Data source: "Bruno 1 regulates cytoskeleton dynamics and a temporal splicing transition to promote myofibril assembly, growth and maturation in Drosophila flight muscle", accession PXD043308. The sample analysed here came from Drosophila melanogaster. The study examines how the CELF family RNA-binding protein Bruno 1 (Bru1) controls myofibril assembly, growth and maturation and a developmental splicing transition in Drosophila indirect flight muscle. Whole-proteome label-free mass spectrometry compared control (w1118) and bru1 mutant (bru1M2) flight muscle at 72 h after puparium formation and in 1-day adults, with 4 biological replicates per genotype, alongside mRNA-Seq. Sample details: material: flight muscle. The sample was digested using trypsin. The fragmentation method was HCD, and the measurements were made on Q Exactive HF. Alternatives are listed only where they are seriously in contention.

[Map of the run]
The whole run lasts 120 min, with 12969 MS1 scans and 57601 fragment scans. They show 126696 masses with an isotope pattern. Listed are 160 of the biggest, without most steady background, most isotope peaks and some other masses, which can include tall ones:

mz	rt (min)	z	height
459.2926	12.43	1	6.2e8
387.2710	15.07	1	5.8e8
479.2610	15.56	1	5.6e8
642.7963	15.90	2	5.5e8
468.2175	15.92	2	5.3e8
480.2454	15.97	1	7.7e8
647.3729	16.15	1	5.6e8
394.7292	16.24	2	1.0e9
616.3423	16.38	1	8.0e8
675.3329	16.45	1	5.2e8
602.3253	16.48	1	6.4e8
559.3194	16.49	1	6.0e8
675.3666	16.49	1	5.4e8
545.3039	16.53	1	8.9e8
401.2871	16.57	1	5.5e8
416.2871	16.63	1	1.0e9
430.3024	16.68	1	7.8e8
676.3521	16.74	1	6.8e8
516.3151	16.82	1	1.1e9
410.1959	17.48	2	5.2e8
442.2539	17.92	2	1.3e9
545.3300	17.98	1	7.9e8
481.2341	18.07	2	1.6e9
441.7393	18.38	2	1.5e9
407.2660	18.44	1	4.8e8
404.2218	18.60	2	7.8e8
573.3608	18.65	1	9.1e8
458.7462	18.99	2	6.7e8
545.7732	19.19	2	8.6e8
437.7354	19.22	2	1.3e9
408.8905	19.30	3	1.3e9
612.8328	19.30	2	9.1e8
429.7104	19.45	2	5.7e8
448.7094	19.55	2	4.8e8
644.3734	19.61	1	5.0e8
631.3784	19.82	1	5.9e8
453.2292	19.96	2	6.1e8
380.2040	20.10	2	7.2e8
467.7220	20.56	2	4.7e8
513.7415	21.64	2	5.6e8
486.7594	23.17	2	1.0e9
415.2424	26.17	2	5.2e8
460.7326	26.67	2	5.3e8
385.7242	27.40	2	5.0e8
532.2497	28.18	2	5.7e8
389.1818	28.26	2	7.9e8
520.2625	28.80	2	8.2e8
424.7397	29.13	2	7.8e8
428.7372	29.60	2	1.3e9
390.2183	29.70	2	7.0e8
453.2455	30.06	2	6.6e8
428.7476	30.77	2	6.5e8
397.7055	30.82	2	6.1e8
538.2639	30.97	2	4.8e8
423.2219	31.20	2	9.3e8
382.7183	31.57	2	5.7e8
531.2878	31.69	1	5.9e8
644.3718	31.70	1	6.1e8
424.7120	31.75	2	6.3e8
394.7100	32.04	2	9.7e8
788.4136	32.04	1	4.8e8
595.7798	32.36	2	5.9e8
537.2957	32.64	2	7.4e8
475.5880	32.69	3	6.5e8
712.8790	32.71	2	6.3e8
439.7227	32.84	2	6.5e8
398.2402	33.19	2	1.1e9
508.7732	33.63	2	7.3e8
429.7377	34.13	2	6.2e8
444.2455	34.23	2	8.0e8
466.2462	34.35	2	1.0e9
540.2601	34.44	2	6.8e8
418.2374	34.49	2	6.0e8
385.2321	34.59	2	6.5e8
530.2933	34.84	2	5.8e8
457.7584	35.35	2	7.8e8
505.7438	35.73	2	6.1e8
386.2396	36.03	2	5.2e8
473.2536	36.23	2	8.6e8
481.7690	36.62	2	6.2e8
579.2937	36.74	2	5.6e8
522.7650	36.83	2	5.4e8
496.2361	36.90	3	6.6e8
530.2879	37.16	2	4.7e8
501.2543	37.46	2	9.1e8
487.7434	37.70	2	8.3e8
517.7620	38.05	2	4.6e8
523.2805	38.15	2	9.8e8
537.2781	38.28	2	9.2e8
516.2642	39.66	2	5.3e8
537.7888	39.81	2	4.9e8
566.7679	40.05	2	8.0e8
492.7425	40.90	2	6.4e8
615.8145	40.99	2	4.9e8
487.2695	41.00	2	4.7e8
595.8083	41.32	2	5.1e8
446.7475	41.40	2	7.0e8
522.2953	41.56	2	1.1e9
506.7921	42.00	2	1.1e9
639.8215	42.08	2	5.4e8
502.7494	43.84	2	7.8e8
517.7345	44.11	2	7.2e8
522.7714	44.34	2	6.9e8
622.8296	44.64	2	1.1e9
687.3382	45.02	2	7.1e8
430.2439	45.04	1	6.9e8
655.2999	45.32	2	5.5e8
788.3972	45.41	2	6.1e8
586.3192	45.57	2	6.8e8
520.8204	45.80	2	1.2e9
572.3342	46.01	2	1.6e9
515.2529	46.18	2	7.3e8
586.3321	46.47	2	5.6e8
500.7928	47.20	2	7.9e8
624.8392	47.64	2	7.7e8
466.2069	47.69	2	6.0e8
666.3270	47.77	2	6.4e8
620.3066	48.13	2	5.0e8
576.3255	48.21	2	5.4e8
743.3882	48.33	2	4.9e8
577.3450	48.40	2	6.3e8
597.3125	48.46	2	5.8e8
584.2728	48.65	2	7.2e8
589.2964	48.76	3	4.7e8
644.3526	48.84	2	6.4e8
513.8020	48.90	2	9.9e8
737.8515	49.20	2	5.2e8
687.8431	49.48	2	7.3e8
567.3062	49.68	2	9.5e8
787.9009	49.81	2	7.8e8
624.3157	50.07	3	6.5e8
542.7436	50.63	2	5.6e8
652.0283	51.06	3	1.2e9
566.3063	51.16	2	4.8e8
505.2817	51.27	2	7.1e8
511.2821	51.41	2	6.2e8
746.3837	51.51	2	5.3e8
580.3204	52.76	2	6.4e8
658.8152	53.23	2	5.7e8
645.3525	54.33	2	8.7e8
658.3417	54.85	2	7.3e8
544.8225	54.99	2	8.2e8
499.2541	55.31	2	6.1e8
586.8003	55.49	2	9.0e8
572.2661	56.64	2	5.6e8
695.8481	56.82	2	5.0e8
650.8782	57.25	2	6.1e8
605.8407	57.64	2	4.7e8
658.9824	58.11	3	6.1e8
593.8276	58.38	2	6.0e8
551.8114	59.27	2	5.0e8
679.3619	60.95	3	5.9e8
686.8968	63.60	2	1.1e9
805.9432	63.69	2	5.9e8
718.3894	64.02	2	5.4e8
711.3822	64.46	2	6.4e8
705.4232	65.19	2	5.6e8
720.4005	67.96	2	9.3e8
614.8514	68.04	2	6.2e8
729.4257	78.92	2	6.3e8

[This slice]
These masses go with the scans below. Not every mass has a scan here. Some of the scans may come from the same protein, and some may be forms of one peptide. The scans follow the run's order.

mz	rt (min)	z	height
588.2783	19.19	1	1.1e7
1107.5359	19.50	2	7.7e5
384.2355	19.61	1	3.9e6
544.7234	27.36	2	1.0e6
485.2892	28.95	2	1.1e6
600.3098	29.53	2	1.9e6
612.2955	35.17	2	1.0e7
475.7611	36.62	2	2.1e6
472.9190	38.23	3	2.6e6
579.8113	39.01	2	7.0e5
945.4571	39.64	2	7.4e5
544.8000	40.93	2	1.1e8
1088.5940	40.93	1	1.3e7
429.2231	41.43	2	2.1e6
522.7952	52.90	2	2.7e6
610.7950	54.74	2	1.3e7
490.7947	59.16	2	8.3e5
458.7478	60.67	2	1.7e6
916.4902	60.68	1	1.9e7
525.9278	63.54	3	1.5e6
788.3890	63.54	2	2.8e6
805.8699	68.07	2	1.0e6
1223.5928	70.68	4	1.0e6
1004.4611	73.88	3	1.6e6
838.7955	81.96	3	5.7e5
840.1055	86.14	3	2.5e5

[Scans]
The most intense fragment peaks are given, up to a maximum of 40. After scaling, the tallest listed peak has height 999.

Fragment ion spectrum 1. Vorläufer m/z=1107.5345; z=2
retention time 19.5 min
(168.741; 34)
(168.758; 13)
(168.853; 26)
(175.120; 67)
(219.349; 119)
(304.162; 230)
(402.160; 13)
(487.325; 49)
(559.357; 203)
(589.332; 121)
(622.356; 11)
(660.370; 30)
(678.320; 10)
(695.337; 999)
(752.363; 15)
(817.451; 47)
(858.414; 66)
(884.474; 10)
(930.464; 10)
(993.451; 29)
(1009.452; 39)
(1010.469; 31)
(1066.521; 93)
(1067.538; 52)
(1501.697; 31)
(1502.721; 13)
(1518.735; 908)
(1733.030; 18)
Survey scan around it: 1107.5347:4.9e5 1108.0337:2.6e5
Top candidate: unassigned

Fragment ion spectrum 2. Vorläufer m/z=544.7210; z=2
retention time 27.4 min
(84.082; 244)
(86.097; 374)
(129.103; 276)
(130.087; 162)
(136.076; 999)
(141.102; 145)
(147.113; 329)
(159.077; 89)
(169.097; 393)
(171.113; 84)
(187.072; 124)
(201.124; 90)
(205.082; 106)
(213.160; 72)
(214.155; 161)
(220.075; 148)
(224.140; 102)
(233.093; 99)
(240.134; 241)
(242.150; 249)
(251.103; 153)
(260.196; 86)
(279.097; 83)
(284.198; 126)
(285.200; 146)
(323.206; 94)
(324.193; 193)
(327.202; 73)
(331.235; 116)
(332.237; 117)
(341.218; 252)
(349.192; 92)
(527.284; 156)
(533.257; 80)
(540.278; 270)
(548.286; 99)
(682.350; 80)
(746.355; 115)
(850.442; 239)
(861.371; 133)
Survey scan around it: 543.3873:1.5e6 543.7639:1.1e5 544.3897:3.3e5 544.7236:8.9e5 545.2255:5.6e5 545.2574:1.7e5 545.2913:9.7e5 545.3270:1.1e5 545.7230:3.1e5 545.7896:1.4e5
Top candidate: YDDM[Oxidation]AQAMK (99%)
Identified fragments: 147.11: y1 +K | 349.19: y3 +AM | 548.29: y5 +AQ | 279.10: b2 +YD | 129.10: y1-H2O | 130.09: y1-NH3 | 746.36: y7-CH4SO | 251.10: a2 | 84.08: imm K-NH3 | 136.08: imm Y

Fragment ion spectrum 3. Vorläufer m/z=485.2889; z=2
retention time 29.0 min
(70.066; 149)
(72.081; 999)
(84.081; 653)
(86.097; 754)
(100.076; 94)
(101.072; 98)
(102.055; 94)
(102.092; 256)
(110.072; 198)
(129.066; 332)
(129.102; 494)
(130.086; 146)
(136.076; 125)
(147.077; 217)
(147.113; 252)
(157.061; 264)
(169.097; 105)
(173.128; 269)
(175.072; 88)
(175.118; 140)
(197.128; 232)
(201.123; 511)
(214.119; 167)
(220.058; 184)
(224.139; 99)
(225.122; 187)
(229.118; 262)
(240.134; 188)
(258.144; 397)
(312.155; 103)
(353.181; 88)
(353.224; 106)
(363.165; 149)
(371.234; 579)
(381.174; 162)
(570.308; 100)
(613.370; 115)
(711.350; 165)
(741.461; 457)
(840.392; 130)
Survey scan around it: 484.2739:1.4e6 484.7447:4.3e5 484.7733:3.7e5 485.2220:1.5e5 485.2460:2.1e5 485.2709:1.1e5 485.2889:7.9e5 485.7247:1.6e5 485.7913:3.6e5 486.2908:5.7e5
Top candidate: VEPVRLEK (75%) / none of these (25%)
Identified fragments: 147.11: y1 +K | 741.46: y6 | 371.23: y6 2+ | 229.12: b2 +VE | 129.10: y1-H2O | 130.09: y1-NH3 | 258.14: y2-H2O | 201.12: a2 | 197.13: int. PV | 70.07: imm P | 72.08: imm V | 84.08: imm K-NH3 | 86.10: imm L/I | 102.06: imm E

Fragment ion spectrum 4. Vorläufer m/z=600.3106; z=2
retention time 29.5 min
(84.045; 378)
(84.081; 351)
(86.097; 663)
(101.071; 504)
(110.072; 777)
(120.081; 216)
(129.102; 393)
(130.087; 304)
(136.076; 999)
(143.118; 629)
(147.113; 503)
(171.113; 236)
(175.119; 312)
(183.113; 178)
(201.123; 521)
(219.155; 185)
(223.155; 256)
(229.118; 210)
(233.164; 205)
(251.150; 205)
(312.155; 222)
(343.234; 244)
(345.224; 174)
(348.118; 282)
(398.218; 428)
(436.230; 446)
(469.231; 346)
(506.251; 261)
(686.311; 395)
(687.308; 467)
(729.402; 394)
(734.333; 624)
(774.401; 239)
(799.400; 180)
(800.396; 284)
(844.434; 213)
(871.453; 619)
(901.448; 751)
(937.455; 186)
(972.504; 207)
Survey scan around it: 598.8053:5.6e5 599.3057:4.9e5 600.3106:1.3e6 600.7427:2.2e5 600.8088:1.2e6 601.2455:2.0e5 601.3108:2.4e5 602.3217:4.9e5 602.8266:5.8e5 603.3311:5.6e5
Top candidate: GLQGDQGAQAVR (99%)
Identified fragments: 175.12: y1 +R | 345.22: y3 +AV | 729.40: y7 | 844.43: y8 +D | 901.45: y9 +G | 171.11: b2 +GL | 506.25: y10-H2O 2+ | 143.12: a2 | 84.05: imm Q-NH3 | 86.10: imm L/I | 101.07: imm Q

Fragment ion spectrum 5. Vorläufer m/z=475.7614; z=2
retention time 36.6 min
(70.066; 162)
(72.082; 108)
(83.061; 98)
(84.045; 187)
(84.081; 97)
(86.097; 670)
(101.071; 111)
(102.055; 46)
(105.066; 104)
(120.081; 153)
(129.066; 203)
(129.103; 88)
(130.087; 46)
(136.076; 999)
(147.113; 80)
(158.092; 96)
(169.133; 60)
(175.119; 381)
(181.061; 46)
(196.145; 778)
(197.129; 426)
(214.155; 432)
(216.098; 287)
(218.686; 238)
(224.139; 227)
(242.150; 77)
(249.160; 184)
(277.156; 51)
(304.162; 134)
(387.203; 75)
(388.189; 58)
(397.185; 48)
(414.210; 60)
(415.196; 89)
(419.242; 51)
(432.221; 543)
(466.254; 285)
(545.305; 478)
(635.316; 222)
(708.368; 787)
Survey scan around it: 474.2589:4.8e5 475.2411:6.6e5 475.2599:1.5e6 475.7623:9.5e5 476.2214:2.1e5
Top candidate: unidentified

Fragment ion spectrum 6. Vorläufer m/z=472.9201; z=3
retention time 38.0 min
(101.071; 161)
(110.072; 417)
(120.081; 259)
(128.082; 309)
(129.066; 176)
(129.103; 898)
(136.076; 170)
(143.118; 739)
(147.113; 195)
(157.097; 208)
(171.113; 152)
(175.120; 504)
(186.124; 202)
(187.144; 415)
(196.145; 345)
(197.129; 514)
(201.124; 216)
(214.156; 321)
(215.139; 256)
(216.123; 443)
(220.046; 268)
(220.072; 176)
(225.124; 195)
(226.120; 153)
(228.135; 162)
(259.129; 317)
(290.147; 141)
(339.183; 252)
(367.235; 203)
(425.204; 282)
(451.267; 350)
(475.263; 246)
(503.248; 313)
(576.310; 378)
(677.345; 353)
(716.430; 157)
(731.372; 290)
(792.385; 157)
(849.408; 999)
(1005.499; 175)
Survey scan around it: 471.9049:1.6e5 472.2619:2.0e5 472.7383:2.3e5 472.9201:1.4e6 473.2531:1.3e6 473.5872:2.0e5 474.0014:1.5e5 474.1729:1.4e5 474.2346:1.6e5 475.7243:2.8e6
Top candidate: QLGIGVGDTTK[Carbamidomethyl]DR (90%)
Identified fragments: 175.12: y1 +R | 290.15: y2 +D | 475.26: y3 +K[Carbamidomethyl] | 576.31: y4 +T | 339.18: y5 2+ +T | 792.39: y6 +D | 849.41: y7 +G | 425.20: y7 2+ | 1005.50: y9 +GV | 503.25: y9 2+ | 225.12: b2-NH3 | 451.27: b5-H2O | 101.07: a1 | 214.16: a2 | 228.14: int. GIG

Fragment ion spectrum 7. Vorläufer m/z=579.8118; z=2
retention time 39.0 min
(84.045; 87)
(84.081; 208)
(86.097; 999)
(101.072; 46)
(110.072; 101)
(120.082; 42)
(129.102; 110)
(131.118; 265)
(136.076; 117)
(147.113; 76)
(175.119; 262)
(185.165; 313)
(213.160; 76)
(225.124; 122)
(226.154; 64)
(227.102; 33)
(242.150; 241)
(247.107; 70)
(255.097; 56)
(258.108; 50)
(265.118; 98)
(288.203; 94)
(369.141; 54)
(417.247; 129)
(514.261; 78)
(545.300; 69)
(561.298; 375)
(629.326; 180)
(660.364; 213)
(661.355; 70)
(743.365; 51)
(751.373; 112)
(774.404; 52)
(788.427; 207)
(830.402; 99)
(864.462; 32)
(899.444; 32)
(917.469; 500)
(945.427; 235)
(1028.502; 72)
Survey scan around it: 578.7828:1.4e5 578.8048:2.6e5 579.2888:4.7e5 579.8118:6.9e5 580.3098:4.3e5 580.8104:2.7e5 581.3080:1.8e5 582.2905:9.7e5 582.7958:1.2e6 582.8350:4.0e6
Top candidate: LQEQVGSLER (99%)
Identified fragments: 175.12: y1 +R | 417.25: y3 +LE | 561.30: y5 +GS | 660.36: y6 +V | 788.43: y7 +Q | 917.47: y8 +E | 242.15: b2 +LQ | 1028.50: y9-NH3 | 514.26: y9-H2O 2+ | 225.12: b2-NH3 | 258.11: int. QE | 84.05: imm E-H2O | 86.10: imm L/I | 101.07: imm Q

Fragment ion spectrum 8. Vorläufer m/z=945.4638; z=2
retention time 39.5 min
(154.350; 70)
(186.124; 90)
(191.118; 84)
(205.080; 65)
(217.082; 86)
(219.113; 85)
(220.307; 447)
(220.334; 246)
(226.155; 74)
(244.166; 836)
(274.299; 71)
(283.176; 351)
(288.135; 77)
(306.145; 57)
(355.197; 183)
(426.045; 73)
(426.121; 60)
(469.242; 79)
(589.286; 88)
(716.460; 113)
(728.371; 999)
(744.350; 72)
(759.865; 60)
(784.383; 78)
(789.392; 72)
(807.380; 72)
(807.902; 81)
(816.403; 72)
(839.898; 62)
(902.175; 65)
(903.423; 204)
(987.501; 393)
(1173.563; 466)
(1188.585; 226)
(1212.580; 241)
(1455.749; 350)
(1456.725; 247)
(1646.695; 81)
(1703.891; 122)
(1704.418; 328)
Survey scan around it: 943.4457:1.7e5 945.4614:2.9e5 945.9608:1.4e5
Top candidate: FASEPK[Carbamidomethyl]GEPTSLSEEPK (70%) / none of these (30%)
Identified fragments: 244.17: y2 +PK | 589.29: y5 +SEE | 789.39: y7 +SL | 987.50: y9 +PT | 1173.56: y11 +GE | 1455.75: y13 +PK[Carbamidomethyl] | 728.37: y13 2+ | 219.11: b2 +FA | 306.15: b3 +S | 903.42: b8 | 226.16: y2-H2O | 355.20: y3-H2O | 784.38: y14-NH3 2+ | 288.14: b3-H2O | 191.12: a2 | 217.08: int. SE | 283.18: int. PK[Carbamidomethyl] | 469.24: int. EPK[Carbamidomethyl]G

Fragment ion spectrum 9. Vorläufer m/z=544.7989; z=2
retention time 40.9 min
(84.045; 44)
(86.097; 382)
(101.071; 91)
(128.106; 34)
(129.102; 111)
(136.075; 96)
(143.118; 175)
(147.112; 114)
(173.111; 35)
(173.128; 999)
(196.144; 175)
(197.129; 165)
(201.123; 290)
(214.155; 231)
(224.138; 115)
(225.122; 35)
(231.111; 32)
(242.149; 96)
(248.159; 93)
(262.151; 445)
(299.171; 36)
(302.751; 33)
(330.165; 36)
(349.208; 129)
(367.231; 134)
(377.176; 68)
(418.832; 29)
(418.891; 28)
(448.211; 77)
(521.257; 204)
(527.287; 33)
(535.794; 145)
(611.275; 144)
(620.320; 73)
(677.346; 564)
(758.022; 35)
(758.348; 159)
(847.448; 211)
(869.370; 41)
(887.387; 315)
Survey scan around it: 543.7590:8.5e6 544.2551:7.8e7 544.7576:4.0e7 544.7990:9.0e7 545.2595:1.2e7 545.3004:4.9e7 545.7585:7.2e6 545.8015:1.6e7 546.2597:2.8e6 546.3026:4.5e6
Relative to scan 6, this peptide measures about 328.16 Da lighter. Shifted by that mass: scan 6's y3 to 147.11 (y1 here), y4 to 248.16 (y2 here), y7 to 521.26 (y5 here), y9 to 677.35 (y7 here).
Top candidate: QLGIGVGDTTK (99%)
Identified fragments: 147.11: y1 +K | 248.16: y2 +T | 349.21: y3 +T | 521.26: y5 +GD | 620.32: y6 +V | 677.35: y7 +G | 847.45: y9 +GI | 242.15: b2 +QL | 299.17: b3 +G | 129.10: y1-H2O | 224.14: b2-H2O | 225.12: b2-NH3 | 101.07: a1 | 214.16: a2 | 535.79: p-H2O 2+ | 84.05: imm Q-NH3 | 86.10: imm L/I
Probably mixed in: TVEFYADSR/2 at m/z 544.26, with 201.12: b2 | 262.15: y2 | 330.17: b3 | 377.18: y3 | 448.21: y4 | 611.28: y5 | 758.35: y6 | 887.39: y7

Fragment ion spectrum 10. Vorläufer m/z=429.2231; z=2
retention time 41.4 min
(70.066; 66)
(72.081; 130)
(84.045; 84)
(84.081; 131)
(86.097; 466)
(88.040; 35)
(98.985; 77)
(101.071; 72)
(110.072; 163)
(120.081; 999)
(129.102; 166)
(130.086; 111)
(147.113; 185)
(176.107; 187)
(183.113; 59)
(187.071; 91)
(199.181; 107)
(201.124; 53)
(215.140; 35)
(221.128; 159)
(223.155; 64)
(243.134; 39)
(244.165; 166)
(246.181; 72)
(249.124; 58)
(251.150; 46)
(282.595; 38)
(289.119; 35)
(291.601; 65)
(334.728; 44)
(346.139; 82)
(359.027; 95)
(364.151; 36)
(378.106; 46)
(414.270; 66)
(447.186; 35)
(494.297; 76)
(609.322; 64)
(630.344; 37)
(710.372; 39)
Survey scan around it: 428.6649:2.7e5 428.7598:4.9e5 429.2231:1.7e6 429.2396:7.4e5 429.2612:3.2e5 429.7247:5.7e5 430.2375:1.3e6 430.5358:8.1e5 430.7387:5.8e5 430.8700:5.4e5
Top candidate: FTDTFVK (99%)
Identified fragments: 147.11: y1 +K | 246.18: y2 +V | 494.30: y4 +TF | 609.32: y5 +D | 710.37: y6 +T | 249.12: b2 +FT | 364.15: b3 +D | 129.10: y1-H2O | 130.09: y1-NH3 | 346.14: b3-H2O | 447.19: b4-H2O | 221.13: a2 | 72.08: imm V | 84.08: imm K-NH3 | 88.04: imm D | 120.08: imm F

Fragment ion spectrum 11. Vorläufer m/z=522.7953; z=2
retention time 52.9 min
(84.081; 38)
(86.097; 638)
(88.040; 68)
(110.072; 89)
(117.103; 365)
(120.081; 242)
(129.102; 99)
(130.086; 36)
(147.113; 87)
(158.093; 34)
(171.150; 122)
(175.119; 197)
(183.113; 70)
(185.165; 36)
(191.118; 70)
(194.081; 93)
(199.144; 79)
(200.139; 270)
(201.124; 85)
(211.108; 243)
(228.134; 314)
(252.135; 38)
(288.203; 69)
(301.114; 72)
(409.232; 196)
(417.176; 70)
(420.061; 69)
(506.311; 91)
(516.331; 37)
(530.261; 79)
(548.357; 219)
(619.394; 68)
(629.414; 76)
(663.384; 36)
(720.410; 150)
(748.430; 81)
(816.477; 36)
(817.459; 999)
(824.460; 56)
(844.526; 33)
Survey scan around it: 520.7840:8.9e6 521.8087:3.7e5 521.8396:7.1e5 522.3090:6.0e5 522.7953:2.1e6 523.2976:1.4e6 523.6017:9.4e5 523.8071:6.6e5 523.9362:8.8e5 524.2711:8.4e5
Top candidate: VQPGDFIIR (99%)
Identified fragments: 175.12: y1 +R | 288.20: y2 +I | 548.36: y4 +FI | 663.38: y5 +D | 720.41: y6 +G | 817.46: y7 +P | 409.23: y7 2+ | 228.13: b2 +VQ | 158.09: y1-NH3 | 211.11: b2-NH3 | 200.14: a2 | 417.18: int. PGDF | 530.26: int. PGDFI | 86.10: imm L/I | 88.04: imm D | 120.08: imm F

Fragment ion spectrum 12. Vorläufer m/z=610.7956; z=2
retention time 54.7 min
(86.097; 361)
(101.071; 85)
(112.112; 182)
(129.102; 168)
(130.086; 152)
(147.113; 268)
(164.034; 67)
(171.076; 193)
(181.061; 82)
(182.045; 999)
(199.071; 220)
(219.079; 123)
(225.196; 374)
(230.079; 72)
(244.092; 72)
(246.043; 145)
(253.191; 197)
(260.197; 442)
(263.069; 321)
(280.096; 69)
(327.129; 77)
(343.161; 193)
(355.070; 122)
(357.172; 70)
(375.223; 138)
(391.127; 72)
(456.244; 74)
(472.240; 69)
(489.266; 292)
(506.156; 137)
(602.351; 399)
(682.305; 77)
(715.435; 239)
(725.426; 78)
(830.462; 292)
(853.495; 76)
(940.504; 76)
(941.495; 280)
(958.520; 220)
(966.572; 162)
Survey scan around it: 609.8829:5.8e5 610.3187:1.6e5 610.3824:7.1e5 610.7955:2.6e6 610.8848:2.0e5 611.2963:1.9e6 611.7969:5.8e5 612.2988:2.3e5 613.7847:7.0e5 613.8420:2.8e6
Top candidate: DM[Oxidation]QDILNDLK (99%)
Identified fragments: 147.11: y1 +K | 260.20: y2 +L | 375.22: y3 +D | 489.27: y4 +N | 602.35: y5 +L | 715.44: y6 +I | 830.46: y7 +D | 958.52: y8 +Q | 263.07: b2 +DM[Oxidation] | 391.13: b3 +Q | 506.16: b4 +D | 129.10: y1-H2O | 130.09: y1-NH3 | 472.24: y4-NH3 | 940.50: y8-H2O | 941.50: y8-NH3 | 199.07: b2-CH4SO | 327.13: b3-CH4SO | 230.08: int. ND | 244.09: int. QD | 343.16: int. LND | 456.24: int. DILN | 86.10: imm L/I | 101.07: imm Q

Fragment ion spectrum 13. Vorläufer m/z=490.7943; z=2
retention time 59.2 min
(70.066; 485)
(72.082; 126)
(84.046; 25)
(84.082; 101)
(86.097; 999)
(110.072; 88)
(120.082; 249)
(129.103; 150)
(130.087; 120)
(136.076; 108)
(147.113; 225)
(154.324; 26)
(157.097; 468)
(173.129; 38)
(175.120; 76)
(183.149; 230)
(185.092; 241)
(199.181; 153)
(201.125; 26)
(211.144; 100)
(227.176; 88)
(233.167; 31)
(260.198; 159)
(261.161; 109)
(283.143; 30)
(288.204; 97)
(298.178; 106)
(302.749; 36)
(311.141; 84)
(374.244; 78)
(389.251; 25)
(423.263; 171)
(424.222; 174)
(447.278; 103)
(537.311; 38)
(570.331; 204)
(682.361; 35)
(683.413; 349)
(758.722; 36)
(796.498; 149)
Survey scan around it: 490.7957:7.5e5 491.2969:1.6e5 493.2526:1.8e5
Top candidate: SPIIFYLK (99%)
Identified fragments: 147.11: y1 +K | 260.20: y2 +L | 423.26: y3 +Y | 570.33: y4 +F | 683.41: y5 +I | 796.50: y6 +I | 447.28: y7 2+ +P | 185.09: b2 +SP | 298.18: b3 +I | 129.10: y1-H2O | 130.09: y1-NH3 | 157.10: a2 | 183.15: int. PI-CO | 199.18: int. II-CO | 211.14: int. PI | 227.18: int. II | 233.17: int. IF-CO | 261.16: int. IF | 283.14: int. FY-CO | 311.14: int. FY | 374.24: int. IIF | 424.22: int. IFY | 537.31: int. IIFY | 70.07: imm P | 84.08: imm K-NH3 | 86.10: imm L/I | 120.08: imm F | 136.08: imm Y

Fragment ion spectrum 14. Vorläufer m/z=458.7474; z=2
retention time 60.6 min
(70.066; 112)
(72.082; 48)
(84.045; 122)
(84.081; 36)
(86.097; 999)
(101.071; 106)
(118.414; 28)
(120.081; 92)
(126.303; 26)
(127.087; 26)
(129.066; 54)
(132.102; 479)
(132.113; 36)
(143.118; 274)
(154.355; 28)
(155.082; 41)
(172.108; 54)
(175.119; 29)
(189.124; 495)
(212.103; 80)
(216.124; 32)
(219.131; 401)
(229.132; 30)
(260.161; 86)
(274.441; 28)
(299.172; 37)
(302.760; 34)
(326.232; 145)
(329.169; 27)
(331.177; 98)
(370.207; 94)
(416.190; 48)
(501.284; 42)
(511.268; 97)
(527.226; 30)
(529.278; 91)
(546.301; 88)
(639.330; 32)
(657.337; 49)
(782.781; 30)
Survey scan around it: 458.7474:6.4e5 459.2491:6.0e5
Top candidate: GPGFGLQAGL (99%)
Identified fragments: 132.10: y1 +L | 189.12: y2 +G | 260.16: y3 +A | 155.08: b2 +GP | 212.10: b3 +G | 416.19: b5 +FG | 529.28: b6 +L | 657.34: b7 +Q | 370.21: y4-H2O | 511.27: b6-H2O | 639.33: b7-H2O | 127.09: a2 | 501.28: a6 | 129.07: int. AG | 299.17: int. GLQ | 70.07: imm P | 84.05: imm Q-NH3 | 86.10: imm L/I | 101.07: imm Q | 120.08: imm F

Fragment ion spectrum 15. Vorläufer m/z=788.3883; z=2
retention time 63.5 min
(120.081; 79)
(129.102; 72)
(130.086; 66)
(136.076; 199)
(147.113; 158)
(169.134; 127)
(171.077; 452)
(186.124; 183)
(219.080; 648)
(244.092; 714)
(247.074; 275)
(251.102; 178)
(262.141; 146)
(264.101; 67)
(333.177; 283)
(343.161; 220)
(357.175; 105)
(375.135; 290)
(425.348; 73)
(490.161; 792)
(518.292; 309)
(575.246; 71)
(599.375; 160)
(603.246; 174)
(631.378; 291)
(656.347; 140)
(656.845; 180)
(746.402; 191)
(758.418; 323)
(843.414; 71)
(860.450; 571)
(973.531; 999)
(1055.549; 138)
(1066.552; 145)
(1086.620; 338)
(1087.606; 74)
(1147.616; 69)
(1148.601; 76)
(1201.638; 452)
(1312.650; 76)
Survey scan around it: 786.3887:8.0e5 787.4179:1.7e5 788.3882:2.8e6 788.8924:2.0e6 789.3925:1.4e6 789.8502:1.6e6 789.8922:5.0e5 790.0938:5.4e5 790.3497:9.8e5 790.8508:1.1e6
Top candidate: DMQDILNDLK[Carbamidomethyl]ADK (90%)
Identified fragments: 147.11: y1 +K | 262.14: y2 +D | 333.18: y3 +A | 518.29: y4 +K[Carbamidomethyl] | 631.38: y5 +L | 746.40: y6 +D | 860.45: y7 +N | 973.53: y8 +L | 1086.62: y9 +I | 1201.64: y10 +D | 247.07: b2 +DM | 375.14: b3 +Q | 490.16: b4 +D | 603.25: b5 +I | 129.10: y1-H2O | 130.09: y1-NH3 | 843.41: y7-NH3 | 656.35: y11-H2O 2+ | 656.85: y11-NH3 2+ | 219.08: a2 | 575.25: a5 | 244.09: int. QD | 343.16: int. LND | 357.18: int. QDI

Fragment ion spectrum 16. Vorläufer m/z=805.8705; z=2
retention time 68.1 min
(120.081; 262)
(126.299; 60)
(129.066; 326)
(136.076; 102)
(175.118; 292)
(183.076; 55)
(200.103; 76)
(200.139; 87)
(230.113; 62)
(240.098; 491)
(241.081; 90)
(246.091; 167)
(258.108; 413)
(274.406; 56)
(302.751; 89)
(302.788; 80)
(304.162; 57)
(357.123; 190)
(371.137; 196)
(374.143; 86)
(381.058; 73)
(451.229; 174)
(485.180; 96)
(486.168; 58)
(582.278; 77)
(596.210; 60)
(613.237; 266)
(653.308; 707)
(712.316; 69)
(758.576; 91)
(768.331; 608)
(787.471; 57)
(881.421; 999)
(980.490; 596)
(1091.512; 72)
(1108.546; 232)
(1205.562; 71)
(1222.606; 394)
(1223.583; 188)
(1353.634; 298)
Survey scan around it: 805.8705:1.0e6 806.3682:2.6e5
Top candidate: EQMNQVLDAMFER (99%)
Identified fragments: 175.12: y1 +R | 304.16: y2 +E | 451.23: y3 +F | 582.28: y4 +M | 653.31: y5 +A | 768.33: y6 +D | 881.42: y7 +L | 980.49: y8 +V | 1108.55: y9 +Q | 1222.61: y10 +N | 1353.63: y11 +M | 258.11: b2 +EQ | 1091.51: y9-NH3 | 1205.56: y10-NH3 | 240.10: b2-H2O | 241.08: b2-NH3 | 371.14: b3-H2O | 485.18: b4-H2O | 486.17: b4-NH3 | 613.24: b5-H2O | 712.32: b6-H2O | 230.11: a2 | 246.09: int. MN | 120.08: imm F

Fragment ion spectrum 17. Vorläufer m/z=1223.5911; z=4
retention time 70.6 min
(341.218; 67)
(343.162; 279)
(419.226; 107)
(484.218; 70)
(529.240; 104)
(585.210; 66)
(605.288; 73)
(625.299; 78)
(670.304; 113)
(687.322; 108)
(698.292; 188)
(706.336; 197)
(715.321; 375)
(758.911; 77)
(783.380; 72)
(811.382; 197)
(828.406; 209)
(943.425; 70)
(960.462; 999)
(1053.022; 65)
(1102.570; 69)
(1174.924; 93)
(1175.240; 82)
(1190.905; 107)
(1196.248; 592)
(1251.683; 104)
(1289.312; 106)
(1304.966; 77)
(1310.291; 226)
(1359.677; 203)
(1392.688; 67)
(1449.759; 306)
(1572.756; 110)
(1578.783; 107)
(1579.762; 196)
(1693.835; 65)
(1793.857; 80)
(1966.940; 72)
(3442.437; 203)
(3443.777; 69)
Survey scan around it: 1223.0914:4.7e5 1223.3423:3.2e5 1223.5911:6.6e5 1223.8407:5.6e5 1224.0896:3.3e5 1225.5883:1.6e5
Top candidate: unidentified

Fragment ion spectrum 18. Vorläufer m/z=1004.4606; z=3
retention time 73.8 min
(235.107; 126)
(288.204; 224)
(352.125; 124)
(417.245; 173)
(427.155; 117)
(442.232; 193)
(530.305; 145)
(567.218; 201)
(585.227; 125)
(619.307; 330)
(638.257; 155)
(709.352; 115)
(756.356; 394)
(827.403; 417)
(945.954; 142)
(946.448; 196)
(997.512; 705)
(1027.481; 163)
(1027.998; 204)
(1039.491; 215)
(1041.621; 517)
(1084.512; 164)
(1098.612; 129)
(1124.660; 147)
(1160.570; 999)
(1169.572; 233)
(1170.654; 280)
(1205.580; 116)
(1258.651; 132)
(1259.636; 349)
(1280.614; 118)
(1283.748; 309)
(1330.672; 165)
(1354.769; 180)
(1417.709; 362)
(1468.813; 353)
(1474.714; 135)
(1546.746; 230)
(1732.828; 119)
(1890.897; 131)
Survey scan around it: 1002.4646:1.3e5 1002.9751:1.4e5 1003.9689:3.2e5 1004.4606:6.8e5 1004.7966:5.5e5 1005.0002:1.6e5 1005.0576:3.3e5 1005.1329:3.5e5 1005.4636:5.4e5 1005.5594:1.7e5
Top candidate: EGGSGGGTAGLNYGTWESAVYGLAHSDELR (99%)
Identified fragments: 288.20: y2 +LR | 417.25: y3 +E | 619.31: y5 +SD | 756.36: y6 +H | 827.40: y7 +A | 997.51: y9 +GL | 1160.57: y10 +Y | 1259.64: y11 +V | 1330.67: y12 +A | 1417.71: y13 +S | 709.35: y13 2+ | 1546.75: y14 +E | 1732.83: y15 +W | 1890.90: y17 +GT | 945.95: y17 2+ | 1027.48: y18 2+ +Y | 1084.51: y19 2+ +N | 1169.57: y21 2+ +GL | 427.16: b6-H2O | 585.23: b8-H2O | 946.45: y17 2+ iso1

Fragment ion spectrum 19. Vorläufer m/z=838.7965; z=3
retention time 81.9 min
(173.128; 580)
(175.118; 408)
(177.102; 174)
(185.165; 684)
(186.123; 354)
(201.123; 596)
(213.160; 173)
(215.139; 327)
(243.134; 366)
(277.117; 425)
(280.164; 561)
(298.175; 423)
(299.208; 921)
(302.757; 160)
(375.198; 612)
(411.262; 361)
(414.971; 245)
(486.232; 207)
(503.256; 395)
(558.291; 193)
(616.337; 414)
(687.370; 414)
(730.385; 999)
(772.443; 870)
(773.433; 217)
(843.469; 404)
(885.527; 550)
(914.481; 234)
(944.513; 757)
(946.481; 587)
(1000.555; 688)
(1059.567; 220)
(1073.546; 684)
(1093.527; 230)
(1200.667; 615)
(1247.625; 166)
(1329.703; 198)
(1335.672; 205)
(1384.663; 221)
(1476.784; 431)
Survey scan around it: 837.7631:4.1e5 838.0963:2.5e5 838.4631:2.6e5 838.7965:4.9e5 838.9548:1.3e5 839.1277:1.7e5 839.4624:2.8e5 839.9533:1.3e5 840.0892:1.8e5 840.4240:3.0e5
Top candidate: VLPSLLFENLNSLETLNLQNNK at M+1 (80%) / none of these (20%)
Identified fragments: 375.20: y3 +NNK | 503.26: y4 +Q | 616.34: y5 +L | 730.39: y6 +N | 843.47: y7 +L | 944.51: y8 +T | 1073.55: y9 +E | 213.16: b2 +VL | 486.23: y4-NH3 | 185.17: a2 | 280.16: int. LPS-H2O | 298.18: int. LPS | 411.26: int. LPSL | 687.37: int. PSLLFE

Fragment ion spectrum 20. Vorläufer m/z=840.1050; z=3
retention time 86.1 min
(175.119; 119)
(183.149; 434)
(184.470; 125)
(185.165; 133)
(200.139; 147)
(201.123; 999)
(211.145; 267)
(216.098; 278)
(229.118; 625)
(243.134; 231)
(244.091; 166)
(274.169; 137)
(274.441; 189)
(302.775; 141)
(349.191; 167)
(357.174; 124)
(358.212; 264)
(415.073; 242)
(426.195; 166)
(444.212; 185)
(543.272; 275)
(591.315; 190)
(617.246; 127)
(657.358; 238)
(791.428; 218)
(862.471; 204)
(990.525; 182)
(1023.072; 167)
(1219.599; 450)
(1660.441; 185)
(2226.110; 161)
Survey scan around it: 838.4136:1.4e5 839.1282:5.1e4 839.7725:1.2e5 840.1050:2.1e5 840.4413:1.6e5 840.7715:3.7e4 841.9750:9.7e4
Top candidate: DLSQVPIFIADVNDQASLLEMAK at M+1 (90%)
Identified fragments: 349.19: y3 +MAK | 591.32: y5 +LE | 791.43: y7 +SL | 862.47: y8 +A | 990.53: y9 +Q | 1219.60: y11 +ND | 229.12: b2 +DL | 444.21: b4 +SQ | 543.27: b5 +V | 200.14: y2-H2O | 426.20: b4-H2O | 201.12: a2 | 183.15: int. PI-CO | 211.15: int. PI | 216.10: int. SQ | 243.13: int. LE | 244.09: int. DQ | 358.21: int. PIF | 657.36: int. PIFIAD

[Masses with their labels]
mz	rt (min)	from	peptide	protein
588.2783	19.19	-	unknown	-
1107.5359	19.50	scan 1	unknown	-
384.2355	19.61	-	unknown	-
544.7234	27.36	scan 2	YDDM[Oxidation]AQAMK	14-3-3zeta
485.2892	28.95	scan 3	VEPVRLEK (uncertain)	eIF3b, if the peptide is right
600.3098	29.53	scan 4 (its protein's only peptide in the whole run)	GLQGDQGAQAVR	spin (rests on one peptide)
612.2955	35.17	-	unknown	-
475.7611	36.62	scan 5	unknown	-
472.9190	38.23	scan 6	QLGIGVGDTTK[Carbamidomethyl]DR	ND-24
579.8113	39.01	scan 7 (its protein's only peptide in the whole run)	LQEQVGSLER	Tango1 (rests on one peptide)
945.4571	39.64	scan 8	FASEPK[Carbamidomethyl]GEPTSLSEEPK (uncertain)	ND-24, if the peptide is right
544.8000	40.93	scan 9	QLGIGVGDTTK	ND-24
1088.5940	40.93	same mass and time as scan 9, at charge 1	QLGIGVGDTTK	ND-24
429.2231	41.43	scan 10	FTDTFVK	eIF3b
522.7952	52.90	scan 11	VQPGDFIIR	Pka-R2
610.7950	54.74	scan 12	DM[Oxidation]QDILNDLK	ND-24
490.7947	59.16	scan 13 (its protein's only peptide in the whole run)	SPIIFYLK	MIP14966p (D0Z756) (rests on one peptide)
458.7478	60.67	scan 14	GPGFGLQAGL	ND-24
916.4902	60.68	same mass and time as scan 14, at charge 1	GPGFGLQAGL	ND-24
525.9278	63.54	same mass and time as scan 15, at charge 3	DMQDILNDLK[Carbamidomethyl]ADK	ND-24
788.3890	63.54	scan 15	DMQDILNDLK[Carbamidomethyl]ADK	ND-24
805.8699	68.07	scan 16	EQMNQVLDAMFER	Pka-R2
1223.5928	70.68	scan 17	unknown	-
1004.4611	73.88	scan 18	EGGSGGGTAGLNYGTWESAVYGLAHSDELR	Sccpdh1
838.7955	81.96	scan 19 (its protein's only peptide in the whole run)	VLPSLLFENLNSLETLNLQNNK at M+1 (uncertain)	MIP14966p (D0Z756), if the peptide is right (rests on one peptide)
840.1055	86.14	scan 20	DLSQVPIFIADVNDQASLLEMAK at M+1	Sccpdh1

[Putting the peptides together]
- Scans 6, 9, 12, 14 and 15: 5 peptides of GH08937p (ND-24, Q7JYN2). These scans cover residues 175-187, 220-232 and 260-269 of its 269 residues. Scan 8 may belong here too.
- Scans 11 and 16: 2 peptides of cAMP-dependent protein kinase type II regulatory subunit (Pka-R2, P81900). These scans cover residues 131-143 and 145-153 of its 377 residues.
- Scans 18 and 20: 2 peptides of AT14148p (Sccpdh1, Q9VN86). These scans cover residues 58-80 and 177-206 of its 430 residues.